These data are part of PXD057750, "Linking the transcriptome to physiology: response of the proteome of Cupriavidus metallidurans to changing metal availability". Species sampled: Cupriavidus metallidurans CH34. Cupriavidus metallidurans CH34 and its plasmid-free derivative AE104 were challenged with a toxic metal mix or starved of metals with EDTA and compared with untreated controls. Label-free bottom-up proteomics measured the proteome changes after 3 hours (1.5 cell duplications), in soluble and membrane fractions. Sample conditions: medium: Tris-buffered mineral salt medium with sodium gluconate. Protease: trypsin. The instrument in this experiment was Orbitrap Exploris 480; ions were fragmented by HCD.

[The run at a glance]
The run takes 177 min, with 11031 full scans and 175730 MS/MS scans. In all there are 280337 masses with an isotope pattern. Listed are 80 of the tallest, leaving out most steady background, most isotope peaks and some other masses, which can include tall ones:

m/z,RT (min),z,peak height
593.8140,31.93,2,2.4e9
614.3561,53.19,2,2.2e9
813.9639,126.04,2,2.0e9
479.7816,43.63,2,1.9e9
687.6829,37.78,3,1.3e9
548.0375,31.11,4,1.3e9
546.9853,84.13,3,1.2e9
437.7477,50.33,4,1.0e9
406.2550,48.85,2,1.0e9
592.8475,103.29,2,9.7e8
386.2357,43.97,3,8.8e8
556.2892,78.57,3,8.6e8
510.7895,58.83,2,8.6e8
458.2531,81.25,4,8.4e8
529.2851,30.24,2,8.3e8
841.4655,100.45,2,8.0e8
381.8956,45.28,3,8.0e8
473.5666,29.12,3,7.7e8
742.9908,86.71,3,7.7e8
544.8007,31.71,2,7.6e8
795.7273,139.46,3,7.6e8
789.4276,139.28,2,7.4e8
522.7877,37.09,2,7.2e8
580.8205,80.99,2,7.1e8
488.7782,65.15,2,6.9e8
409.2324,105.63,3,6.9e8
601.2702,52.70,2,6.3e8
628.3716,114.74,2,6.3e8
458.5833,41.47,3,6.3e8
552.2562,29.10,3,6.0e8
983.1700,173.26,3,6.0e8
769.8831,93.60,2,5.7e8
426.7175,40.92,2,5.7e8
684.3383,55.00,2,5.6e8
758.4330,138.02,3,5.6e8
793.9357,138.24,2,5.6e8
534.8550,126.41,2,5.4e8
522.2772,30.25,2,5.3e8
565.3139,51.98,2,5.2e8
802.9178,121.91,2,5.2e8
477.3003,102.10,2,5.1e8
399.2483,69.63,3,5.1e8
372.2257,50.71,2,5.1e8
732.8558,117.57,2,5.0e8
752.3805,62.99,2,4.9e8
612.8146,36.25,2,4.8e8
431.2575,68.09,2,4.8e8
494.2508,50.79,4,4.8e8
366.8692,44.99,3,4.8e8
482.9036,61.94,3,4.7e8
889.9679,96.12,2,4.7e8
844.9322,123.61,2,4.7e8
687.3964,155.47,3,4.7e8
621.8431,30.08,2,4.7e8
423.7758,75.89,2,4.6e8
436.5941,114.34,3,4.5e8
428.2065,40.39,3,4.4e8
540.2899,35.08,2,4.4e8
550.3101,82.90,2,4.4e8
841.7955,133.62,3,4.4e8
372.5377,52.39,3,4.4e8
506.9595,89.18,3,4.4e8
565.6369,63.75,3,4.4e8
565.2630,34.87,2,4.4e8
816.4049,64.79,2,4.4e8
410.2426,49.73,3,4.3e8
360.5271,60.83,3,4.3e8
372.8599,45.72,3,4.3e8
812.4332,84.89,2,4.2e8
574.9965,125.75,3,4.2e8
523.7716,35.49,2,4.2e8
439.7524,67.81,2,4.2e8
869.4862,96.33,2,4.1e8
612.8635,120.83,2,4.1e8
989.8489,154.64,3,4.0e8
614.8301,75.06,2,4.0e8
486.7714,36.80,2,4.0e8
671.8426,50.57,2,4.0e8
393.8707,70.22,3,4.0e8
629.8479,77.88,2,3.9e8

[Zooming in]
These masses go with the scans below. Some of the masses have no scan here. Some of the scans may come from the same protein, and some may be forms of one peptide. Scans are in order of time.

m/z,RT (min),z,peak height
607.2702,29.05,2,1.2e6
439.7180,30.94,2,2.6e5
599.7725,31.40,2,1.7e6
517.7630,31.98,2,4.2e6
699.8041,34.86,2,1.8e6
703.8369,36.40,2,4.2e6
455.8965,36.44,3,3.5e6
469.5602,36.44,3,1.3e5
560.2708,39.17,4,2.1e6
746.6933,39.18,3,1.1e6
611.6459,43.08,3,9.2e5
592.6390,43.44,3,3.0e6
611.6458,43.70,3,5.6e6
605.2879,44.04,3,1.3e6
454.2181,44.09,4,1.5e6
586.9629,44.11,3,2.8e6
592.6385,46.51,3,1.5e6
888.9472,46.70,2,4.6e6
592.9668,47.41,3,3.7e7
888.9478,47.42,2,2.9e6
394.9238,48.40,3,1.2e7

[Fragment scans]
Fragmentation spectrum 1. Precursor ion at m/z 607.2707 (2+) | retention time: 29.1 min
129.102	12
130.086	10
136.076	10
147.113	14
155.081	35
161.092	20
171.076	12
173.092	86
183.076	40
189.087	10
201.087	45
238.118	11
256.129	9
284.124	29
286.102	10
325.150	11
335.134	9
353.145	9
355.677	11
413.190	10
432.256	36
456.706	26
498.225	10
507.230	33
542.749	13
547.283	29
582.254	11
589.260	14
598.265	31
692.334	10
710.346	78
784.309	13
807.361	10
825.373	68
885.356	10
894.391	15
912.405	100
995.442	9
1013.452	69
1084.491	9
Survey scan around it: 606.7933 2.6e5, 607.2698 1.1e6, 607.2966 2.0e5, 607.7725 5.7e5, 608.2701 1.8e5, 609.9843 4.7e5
Peptide call: EATSDYDREK 99%
Explained peaks:
y7 912.41
a2 173.09
y5 710.35
y8 1013.45
y6 825.37
b2 201.09
b2-H2O 183.08
y3 432.26
y8²⁺ 507.23
p-H2O²⁺ 598.27
b3-H2O 284.12
y4 547.28
y7²⁺ 456.71
int. TS-CO 161.09
y7-H2O 894.39
y1 147.11
y9²⁺ 542.75
y1-H2O 129.10
int. TS-H2O 171.08
y5²⁺ 355.68
y6-H2O 807.36
y1-NH3 130.09
y5-H2O 692.33
y6²⁺ 413.19
int. TS 189.09
imm(Y) 136.08
y8-H2O²⁺ 498.23
y9 1084.49
y8-H2O 995.44

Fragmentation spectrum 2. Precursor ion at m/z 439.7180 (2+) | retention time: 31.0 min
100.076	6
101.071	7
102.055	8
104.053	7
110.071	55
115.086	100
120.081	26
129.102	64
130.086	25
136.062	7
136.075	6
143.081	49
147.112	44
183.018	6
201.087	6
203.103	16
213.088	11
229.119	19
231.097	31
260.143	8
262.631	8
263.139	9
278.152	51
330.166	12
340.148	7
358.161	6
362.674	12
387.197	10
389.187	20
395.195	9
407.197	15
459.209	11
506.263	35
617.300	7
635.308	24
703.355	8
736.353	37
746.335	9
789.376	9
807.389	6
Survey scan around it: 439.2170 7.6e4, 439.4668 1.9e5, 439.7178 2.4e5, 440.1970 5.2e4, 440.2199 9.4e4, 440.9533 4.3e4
Peptide call: AATEVEMK 99%
Explained peaks:
a2 115.09
y1-H2O 129.10
y2 278.15
b2 143.08
y1 147.11
y6 736.35
y4 506.26
int. TE 231.10
y1-NH3 130.09
y5 635.31
y3-H2O 389.19
int. EV 229.12
int. TE-CO 203.10
y3 407.20
int. TEV 330.17
int. TE-H2O 213.09
int. TEVE 459.21
y7-H2O 789.38
y7-H2O²⁺ 395.20
y2-H2O 260.14
imm(E) 102.06
y5-H2O 617.30
int. EVE-H2O 340.15
imm(M) 104.05
y7 807.39
int. EVE 358.16

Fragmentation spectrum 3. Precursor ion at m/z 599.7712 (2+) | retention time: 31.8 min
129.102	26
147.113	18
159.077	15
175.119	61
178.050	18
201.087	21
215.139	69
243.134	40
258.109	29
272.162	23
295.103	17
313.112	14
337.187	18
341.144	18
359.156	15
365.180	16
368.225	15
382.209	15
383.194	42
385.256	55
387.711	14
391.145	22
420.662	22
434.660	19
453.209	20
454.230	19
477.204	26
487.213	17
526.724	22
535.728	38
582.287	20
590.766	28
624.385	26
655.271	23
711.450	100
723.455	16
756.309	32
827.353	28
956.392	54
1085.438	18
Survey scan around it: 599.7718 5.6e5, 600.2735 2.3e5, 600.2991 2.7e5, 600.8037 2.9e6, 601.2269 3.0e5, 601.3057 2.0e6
Peptide call: IEEATSDYDR 90%
Explained peaks:
a2 215.14
y1 175.12
y8 956.39
b2 243.13
y6 756.31
y7 827.35
y5 655.27
y3 453.21
y9 1085.44

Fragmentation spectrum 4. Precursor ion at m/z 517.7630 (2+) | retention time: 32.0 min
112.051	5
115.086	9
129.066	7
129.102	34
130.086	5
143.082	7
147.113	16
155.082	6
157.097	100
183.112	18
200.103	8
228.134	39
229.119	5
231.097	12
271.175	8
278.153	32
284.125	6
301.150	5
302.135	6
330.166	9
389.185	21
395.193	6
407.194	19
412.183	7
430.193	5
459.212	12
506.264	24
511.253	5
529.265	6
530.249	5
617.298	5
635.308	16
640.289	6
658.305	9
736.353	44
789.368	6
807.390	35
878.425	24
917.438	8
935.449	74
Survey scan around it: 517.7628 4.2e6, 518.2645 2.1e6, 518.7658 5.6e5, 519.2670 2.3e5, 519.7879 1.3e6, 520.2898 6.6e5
Compared with scan 2, the neutral mass is about 156.09 Da heavier. Shared peaks include that scan's y1, y2, y3, y4, y5, y6 and y7.
Peptide call: VGAATEVEMK 99%
Explained peaks:
b2 157.10
y9 935.45
y6 736.35
b3 228.13
y7 807.39
a2 129.10
y2 278.15
y4 506.26
y8 878.43
y3-H2O 389.19
y3 407.19
y5 635.31
y1 147.11
int. TEVE 459.21
int. TE 231.10
int. AA-CO 115.09
int. TEV 330.17
int. GAA 200.10
y9-H2O 917.44
int. GA 129.07
int. AA 143.08
y7-H2O²⁺ 395.19
b6 529.27
int. ATE-H2O 284.13
int. ATE 302.14
b6-H2O 511.25
int. EV 229.12
y1-NH3 130.09
y5-H2O 617.30
int. GAAT 301.15

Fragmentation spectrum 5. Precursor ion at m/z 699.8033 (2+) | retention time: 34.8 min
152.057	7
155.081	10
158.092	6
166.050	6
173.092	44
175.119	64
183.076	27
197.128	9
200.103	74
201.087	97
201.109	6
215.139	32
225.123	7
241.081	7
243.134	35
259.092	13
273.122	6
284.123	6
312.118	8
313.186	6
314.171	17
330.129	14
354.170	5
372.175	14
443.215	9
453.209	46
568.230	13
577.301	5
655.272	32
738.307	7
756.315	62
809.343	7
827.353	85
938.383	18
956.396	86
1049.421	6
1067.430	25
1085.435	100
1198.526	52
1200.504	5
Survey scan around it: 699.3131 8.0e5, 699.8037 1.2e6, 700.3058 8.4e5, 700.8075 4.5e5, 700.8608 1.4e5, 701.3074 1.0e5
Compared with scan 3, the neutral mass is about 200.06 Da heavier. Shared peaks include scan 3's y1, y3, y5, y6, y7, y8 and y9.
Peptide call: AQ[Deamidated]IEEATSDYDR 95%
Explained peaks:
y9 1085.44
b2 201.09
y8 956.40
y7 827.35
y1 175.12
y6 756.32
y10 1198.53
y3 453.21
a2 173.09
int. Q[Deamidated]I 243.13
y5 655.27
int. Q[Deamidated]I-CO 215.14
b2-H2O 183.08
y9-H2O 1067.43
y8-H2O 938.38
b3 314.17
int. EEA 330.13
int. Q[Deamidated]IE 372.18
y4 568.23
int. EE 259.09
b4 443.22
int. EEA-H2O 312.12
y6-H2O 738.31
int. EE-H2O 241.08
y7-H2O 809.34
y2-NH3 273.12
y1-NH3 158.09

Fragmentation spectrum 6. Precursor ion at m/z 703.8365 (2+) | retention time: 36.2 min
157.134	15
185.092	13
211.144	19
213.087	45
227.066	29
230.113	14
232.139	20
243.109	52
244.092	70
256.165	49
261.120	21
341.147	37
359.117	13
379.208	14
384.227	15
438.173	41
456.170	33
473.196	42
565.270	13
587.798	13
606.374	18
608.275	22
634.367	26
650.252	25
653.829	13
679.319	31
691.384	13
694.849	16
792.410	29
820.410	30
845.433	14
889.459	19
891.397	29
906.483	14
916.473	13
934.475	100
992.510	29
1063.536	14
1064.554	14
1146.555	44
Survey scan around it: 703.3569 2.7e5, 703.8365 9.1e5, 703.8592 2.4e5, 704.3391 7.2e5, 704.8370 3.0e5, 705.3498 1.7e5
Peptide call: AAIAGLHGENPDQN 90%
Explained peaks:
b10 934.48
y2-NH3 244.09
y2-H2O 243.11
b3 256.17
int. PD 213.09
b12 1146.56
y4 473.20
int. HGEN 438.17
int. ENP 341.15
y4-NH3 456.17
b7 634.37
y2 261.12
a7 606.37
b5 384.23
a10 906.48
int. AGLH 379.21
y3-NH3 359.12
b10-H2O 916.47
b12-NH3²⁺ 565.27
int. PD-CO 185.09
b8 691.38

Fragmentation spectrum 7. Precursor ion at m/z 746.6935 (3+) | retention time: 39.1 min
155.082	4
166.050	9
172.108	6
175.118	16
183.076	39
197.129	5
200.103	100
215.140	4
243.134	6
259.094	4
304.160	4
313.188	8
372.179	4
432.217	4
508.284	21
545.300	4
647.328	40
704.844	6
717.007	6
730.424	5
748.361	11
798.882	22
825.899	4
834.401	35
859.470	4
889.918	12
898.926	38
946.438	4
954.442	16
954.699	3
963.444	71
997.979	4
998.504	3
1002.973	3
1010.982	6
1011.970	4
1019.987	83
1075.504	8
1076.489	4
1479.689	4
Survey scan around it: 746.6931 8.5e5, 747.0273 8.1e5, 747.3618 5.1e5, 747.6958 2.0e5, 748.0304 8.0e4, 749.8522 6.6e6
Peptide call: AQIEEATSDYDREK[Carbamidomethyl]LQER 90%
Explained peaks:
b2 200.10
y16²⁺ 1019.99
y15²⁺ 963.44
y9²⁺ 647.33
b2-NH3 183.08
y14²⁺ 898.93
y13²⁺ 834.40
y12²⁺ 798.88
y7²⁺ 508.28
y1 175.12
y15-H2O²⁺ 954.44
y14-H2O²⁺ 889.92
y11²⁺ 748.36
y17-NH3²⁺ 1075.50
b3 313.19
y16-H2O²⁺ 1010.98
int. IE 243.13
y10²⁺ 704.84
a2 172.11
y5 730.42
y4 545.30
int. IE-CO 215.14
y6 859.47
y13-NH3²⁺ 825.90
y3 432.22
int. EE 259.09
y2 304.16

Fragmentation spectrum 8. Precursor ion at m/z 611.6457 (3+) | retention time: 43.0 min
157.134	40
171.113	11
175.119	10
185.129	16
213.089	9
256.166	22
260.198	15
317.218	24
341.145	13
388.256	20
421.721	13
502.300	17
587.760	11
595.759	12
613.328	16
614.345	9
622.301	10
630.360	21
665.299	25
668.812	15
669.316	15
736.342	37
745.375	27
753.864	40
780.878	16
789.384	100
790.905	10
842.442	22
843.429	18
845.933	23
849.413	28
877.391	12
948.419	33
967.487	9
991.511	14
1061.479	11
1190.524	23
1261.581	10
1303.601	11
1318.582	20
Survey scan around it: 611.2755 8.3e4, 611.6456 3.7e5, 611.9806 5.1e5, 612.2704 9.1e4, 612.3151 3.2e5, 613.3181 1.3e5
Peptide call: AAIAGLH[Carbamidomethyl]GENPDQNAGIK 65%; else AAIAGLHGE[Carbamidomethyl]NPDQNAGIK 10%
The doubt is over which residue is modified.
Explained peaks under the best match:
y15²⁺ 789.38
y14²⁺ 753.86
int. AI-CO 157.13
y7 745.38
y3 317.22
y16²⁺ 845.93
y8 842.44
b3 256.17
y6 630.36
y4 388.26
y5 502.30
int. AI 185.13
y6-NH3 613.33
y15-NH3²⁺ 780.88
y2 260.20
y12²⁺+i 669.32
y12²⁺ 668.81
b10 991.51
y8²⁺ 421.72
int. ENP 341.15
int. GL 171.11
int. PD 213.09

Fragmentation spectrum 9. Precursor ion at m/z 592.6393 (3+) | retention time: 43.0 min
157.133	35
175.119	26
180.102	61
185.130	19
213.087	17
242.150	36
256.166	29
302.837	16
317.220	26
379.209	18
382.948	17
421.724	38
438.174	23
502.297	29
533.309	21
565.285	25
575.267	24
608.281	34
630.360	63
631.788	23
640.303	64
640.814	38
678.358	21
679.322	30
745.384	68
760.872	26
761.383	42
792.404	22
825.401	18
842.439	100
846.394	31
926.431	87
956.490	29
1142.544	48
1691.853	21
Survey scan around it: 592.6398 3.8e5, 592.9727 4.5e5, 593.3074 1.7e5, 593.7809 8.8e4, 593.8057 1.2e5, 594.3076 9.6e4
Compared with scan 6, the neutral mass is about 369.24 Da heavier. Recurring here: scan 6's b3. Moved by the same mass: scan 6's y2 to 630.36 (y6 here), y4 to 842.44 (y8 here).
Peptide call: AAIAGLHGENPDQNAGIK 99%
Explained peaks:
y8 842.44
y7 745.38
y12²⁺ 640.30
y6 630.36
y11 1142.54
y8²⁺ 421.72
int. IAG 242.15
int. AI-CO 157.13
y5 502.30
y9 956.49
b3 256.17
y3 317.22
y15²⁺ 760.87
int. HGEN 438.17
y12-NH3²⁺ 631.79
int. AI 185.13
int. AGLH 379.21
y8-NH3 825.40
int. PD 213.09

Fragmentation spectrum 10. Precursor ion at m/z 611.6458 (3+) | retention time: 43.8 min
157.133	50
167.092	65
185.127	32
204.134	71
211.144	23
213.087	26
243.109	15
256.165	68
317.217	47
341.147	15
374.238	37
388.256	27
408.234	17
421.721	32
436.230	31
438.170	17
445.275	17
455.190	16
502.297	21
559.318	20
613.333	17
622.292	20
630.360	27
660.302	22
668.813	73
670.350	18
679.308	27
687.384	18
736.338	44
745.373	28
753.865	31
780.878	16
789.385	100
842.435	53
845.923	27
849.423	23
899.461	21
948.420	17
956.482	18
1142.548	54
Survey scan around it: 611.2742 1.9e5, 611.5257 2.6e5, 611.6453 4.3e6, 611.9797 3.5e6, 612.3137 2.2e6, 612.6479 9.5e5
Compared with scan 9, this peptide measures about 57.02 Da heavier. Shared peaks include that scan's y3, y5, y6, y7, y8, y8²⁺, y9 and y11. Moved by the same mass, divided by the ion's charge: scan 9's y12²⁺ to 668.81, y15²⁺ to 789.39.
Peptide call: AAIAGLH[Carbamidomethyl]GENPDQNAGIK 75%
Explained peaks:
y15²⁺ 789.39
y12²⁺ 668.81
b3 256.17
y11 1142.55
y8 842.44
int. AI-CO 157.13
y3 317.22
y8²⁺ 421.72
int. AI 185.13
int. AGLH[Carbamidomethyl] 436.23
y14²⁺ 753.87
y7 745.37
y6 630.36
y16²⁺ 845.92
y4 388.26
int. PD 213.09
y12-NH3²⁺ 660.30
y5 502.30
y9 956.48
y6-NH3 613.33
y15-NH3²⁺ 780.88
int. NPDQ 455.19
int. QN 243.11
int. ENP 341.15

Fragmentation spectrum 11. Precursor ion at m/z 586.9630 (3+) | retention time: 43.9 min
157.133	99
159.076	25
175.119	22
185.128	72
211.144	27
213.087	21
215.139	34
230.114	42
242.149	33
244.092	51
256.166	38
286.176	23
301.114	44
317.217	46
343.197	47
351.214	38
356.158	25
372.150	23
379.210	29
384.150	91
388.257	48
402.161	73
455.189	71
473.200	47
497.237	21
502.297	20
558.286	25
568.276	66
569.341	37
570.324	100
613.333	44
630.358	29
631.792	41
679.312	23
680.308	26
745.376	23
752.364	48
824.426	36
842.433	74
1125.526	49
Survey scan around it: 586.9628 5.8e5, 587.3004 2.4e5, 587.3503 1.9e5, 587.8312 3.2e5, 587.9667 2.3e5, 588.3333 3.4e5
Relative to scan 9, this peptide measures about 17.03 Da lighter. Recurring here: scan 9's b3, y3, y5, y6, y7 and y8. Moved by the same mass, divided by the ion's charge: that scan's y11 to 1125.53, y12²⁺ to 631.79, y15²⁺ to 752.36.
Peptide call: AAIAGLHGEN[Ammonia-loss]PDQNAGIK 70%
Explained peaks:
y8 842.43
int. PDQN 455.19
y11 1125.53
y4 388.26
y15²⁺ 752.36
y3 317.22
y6-NH3 613.33
y12²⁺ 631.79
b3 256.17
y8-H2O 824.43
int. IAG 242.15
int. AGLH 379.21
y6 630.36
y7 745.38
y5 502.30

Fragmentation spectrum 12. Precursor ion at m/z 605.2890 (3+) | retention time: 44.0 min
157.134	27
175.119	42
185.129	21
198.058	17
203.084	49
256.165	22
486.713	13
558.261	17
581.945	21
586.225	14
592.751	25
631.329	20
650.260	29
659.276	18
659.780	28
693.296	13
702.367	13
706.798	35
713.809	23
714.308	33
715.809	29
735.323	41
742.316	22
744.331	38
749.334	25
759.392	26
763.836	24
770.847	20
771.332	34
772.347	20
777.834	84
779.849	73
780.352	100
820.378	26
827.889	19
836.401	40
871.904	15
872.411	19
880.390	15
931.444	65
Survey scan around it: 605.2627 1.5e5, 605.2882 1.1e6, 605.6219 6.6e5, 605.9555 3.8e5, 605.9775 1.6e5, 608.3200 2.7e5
Relative to scan 9, this peptide measures about 37.95 Da heavier. Shared peaks include scan 9's b3. Moved by the same mass, divided by the ion's charge: scan 9's y12²⁺ to 659.28, y15²⁺ to 779.85.
Peptide call: AAIAGLHGENPDQNAGIK with a calcium ion in place of two protons (+37.947 Da) (unlocalised) 90%
Explained peaks:
y15²⁺+i 780.35
b16²⁺ 777.83
y15²⁺ 779.85
y14-H2O²⁺ 735.32
y16²⁺ 836.40
y14²⁺ 744.33
y15-NH3²⁺ 771.33
b14²⁺+i 714.31
y12-H2O²⁺ 650.26
y13²⁺ 715.81
y12²⁺+i 659.78
int. AI-CO 157.13
b15²⁺ 749.33
b12²⁺ 592.75
b14²⁺ 713.81
b3 256.17
int. AI 185.13
y15-H2O²⁺ 770.85
y16-NH3²⁺ 827.89
y17²⁺+i 872.41
y12²⁺ 659.28
y17²⁺ 871.90
b10²⁺ 486.71

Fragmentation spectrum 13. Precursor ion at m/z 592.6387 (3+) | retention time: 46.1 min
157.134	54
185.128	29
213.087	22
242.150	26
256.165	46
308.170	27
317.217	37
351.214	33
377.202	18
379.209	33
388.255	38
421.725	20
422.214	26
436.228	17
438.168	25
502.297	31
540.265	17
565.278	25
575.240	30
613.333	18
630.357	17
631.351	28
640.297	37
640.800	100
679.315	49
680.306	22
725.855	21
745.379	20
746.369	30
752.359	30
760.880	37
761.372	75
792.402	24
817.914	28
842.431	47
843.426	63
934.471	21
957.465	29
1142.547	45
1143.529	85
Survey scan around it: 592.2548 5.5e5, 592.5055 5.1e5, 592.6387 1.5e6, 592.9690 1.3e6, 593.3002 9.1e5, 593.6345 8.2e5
Same precursor as scan 9, but 3 min later. Recurring here: scan 9's y5, y6, y7, y8, y8²⁺, y11, y12²⁺ and y15²⁺.
Peptide call: AAIAGLHGENPDQNAGIK 99%
Explained peaks:
y8 842.43
b3 256.17
y11 1142.55
y4 388.26
y15²⁺ 760.88
y12²⁺ 640.30
y3 317.22
int. AGLH 379.21
y5 502.30
y15-NH3²⁺ 752.36
int. GLH 308.17
int. IAG 242.15
b10 934.47
y8²⁺ 421.73
y7 745.38
y6-NH3 613.33
y6 630.36

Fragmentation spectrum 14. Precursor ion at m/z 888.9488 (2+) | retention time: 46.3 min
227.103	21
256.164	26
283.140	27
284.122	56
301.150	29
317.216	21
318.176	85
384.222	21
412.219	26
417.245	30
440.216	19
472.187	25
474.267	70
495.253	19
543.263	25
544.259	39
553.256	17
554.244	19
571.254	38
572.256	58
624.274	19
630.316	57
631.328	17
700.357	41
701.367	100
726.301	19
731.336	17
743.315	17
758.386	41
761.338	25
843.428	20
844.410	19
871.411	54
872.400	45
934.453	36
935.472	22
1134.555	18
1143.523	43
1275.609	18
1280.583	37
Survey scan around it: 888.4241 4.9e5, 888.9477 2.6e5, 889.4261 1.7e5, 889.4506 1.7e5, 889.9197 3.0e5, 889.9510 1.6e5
Peptide call: AAIAGLHGENPDQ[Deamidated]NAGIK 40%; else AAIAGLHGENPDQN[Deamidated]AGIK 20%
The doubt is over which residue is modified.
Explained peaks under the best match:
y11²⁺ 572.26
y11 1143.52
y12 1280.58
b3 256.16
y3 317.22
b5 384.22
y8 843.43
y17-H2O²⁺ 844.41
y6 631.33

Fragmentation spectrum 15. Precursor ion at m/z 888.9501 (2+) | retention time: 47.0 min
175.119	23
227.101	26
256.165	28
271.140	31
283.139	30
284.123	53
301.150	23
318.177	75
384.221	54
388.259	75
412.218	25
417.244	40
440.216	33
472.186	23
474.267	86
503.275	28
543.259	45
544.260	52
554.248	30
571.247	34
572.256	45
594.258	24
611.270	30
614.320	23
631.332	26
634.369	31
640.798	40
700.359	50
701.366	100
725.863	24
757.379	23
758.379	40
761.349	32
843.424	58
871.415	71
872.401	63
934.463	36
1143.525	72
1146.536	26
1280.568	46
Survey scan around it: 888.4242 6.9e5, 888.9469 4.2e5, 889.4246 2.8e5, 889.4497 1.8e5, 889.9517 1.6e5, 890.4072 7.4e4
Against scan 9, the neutral mass is about 0.99 Da heavier. The peaks in common include that scan's b3. Moved by the same mass, divided by the ion's charge: scan 9's y5 to 503.28, y8 to 843.42, y11 to 1143.53, y12²⁺ to 640.80.
Peptide call: AAIAGLHGENPDQN[Deamidated]AGIK 98%
Explained peaks:
y4 388.26
y11 1143.53
y8 843.42
b5 384.22
y12 1280.57
y11²⁺ 572.26
y12²⁺ 640.80
b10 934.46
b7 634.37
b3 256.17
y5 503.28
b12 1146.54
y6 631.33
y14²⁺ 725.86
y6-NH3 614.32

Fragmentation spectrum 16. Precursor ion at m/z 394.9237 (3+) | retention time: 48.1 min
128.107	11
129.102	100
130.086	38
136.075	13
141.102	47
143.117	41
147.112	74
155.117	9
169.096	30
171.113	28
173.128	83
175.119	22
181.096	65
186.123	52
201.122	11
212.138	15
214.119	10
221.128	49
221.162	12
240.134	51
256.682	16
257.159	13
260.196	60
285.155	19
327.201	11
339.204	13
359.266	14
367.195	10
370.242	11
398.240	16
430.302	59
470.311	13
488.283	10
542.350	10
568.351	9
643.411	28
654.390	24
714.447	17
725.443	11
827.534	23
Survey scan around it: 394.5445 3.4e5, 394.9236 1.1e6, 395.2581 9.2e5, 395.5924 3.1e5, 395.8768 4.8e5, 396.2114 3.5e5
Peptide call: VAK[Carbamidomethyl]LAGGVAVIK 85%
Explained peaks:
y1-H2O 129.10
y1 147.11
y2 260.20
y4 430.30
a2 143.12
y1-NH3 130.09
y7 643.41
b2 171.11
b7 654.39
y9 827.53
int. AGGV 285.16
y8 714.45
y3 359.27
b3-NH3 339.20
int. AK[Carbamidomethyl]L 370.24
int. GVAV 327.20
y11²⁺ 542.35
int. GGV 214.12

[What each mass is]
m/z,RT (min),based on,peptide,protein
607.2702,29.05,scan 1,EATSDYDREK,groEL
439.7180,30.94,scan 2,AATEVEMK,groEL
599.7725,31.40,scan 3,IEEATSDYDR,groEL
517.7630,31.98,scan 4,VGAATEVEMK,groEL
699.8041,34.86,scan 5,AQ[Deamidated]IEEATSDYDR,groEL
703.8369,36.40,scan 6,AAIAGLHGENPDQN,groEL
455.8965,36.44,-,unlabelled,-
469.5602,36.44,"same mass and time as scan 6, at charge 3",AAIAGLHGENPDQN,groEL
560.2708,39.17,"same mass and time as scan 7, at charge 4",AQIEEATSDYDREK[Carbamidomethyl]LQER,groEL
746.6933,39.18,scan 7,AQIEEATSDYDREK[Carbamidomethyl]LQER,groEL
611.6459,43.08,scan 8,AAIAGLH[Carbamidomethyl]GENPDQNAGIK (uncertain),"groEL, if the peptide is right"
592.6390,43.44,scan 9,AAIAGLHGENPDQNAGIK,groEL
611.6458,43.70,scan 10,AAIAGLH[Carbamidomethyl]GENPDQNAGIK (uncertain),"groEL, if the peptide is right"
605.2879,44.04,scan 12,AAIAGLHGENPDQNAGIK with a calcium ion in place of two protons (+37.947 Da) (unlocalised),groEL
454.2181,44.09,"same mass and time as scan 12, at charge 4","AAIAGLHGENPDQNAGIK plus a calcium ion in place of two protons (+37.947 Da), site not determined",groEL
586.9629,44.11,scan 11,AAIAGLHGEN[Ammonia-loss]PDQNAGIK (uncertain),"groEL, if the peptide is right"
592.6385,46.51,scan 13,AAIAGLHGENPDQNAGIK,groEL
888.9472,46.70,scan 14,AAIAGLHGENPDQ[Deamidated]NAGIK (only a guess),"groEL, if the peptide is right"
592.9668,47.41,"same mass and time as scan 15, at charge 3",AAIAGLHGENPDQN[Deamidated]AGIK,groEL
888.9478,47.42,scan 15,AAIAGLHGENPDQN[Deamidated]AGIK,groEL
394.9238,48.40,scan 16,VAK[Carbamidomethyl]LAGGVAVIK,groEL

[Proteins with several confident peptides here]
- Scans 1, 2, 3, 4, 5, 6, 7, 9, 12, 13, 15 and 16: 9 peptides of Chaperonin GroEL (groEL, Q1LQS4). These scans cover residues 351-390 and 424-441 of its 547 residues. Scans 8, 10, 11 and 14 may belong here too.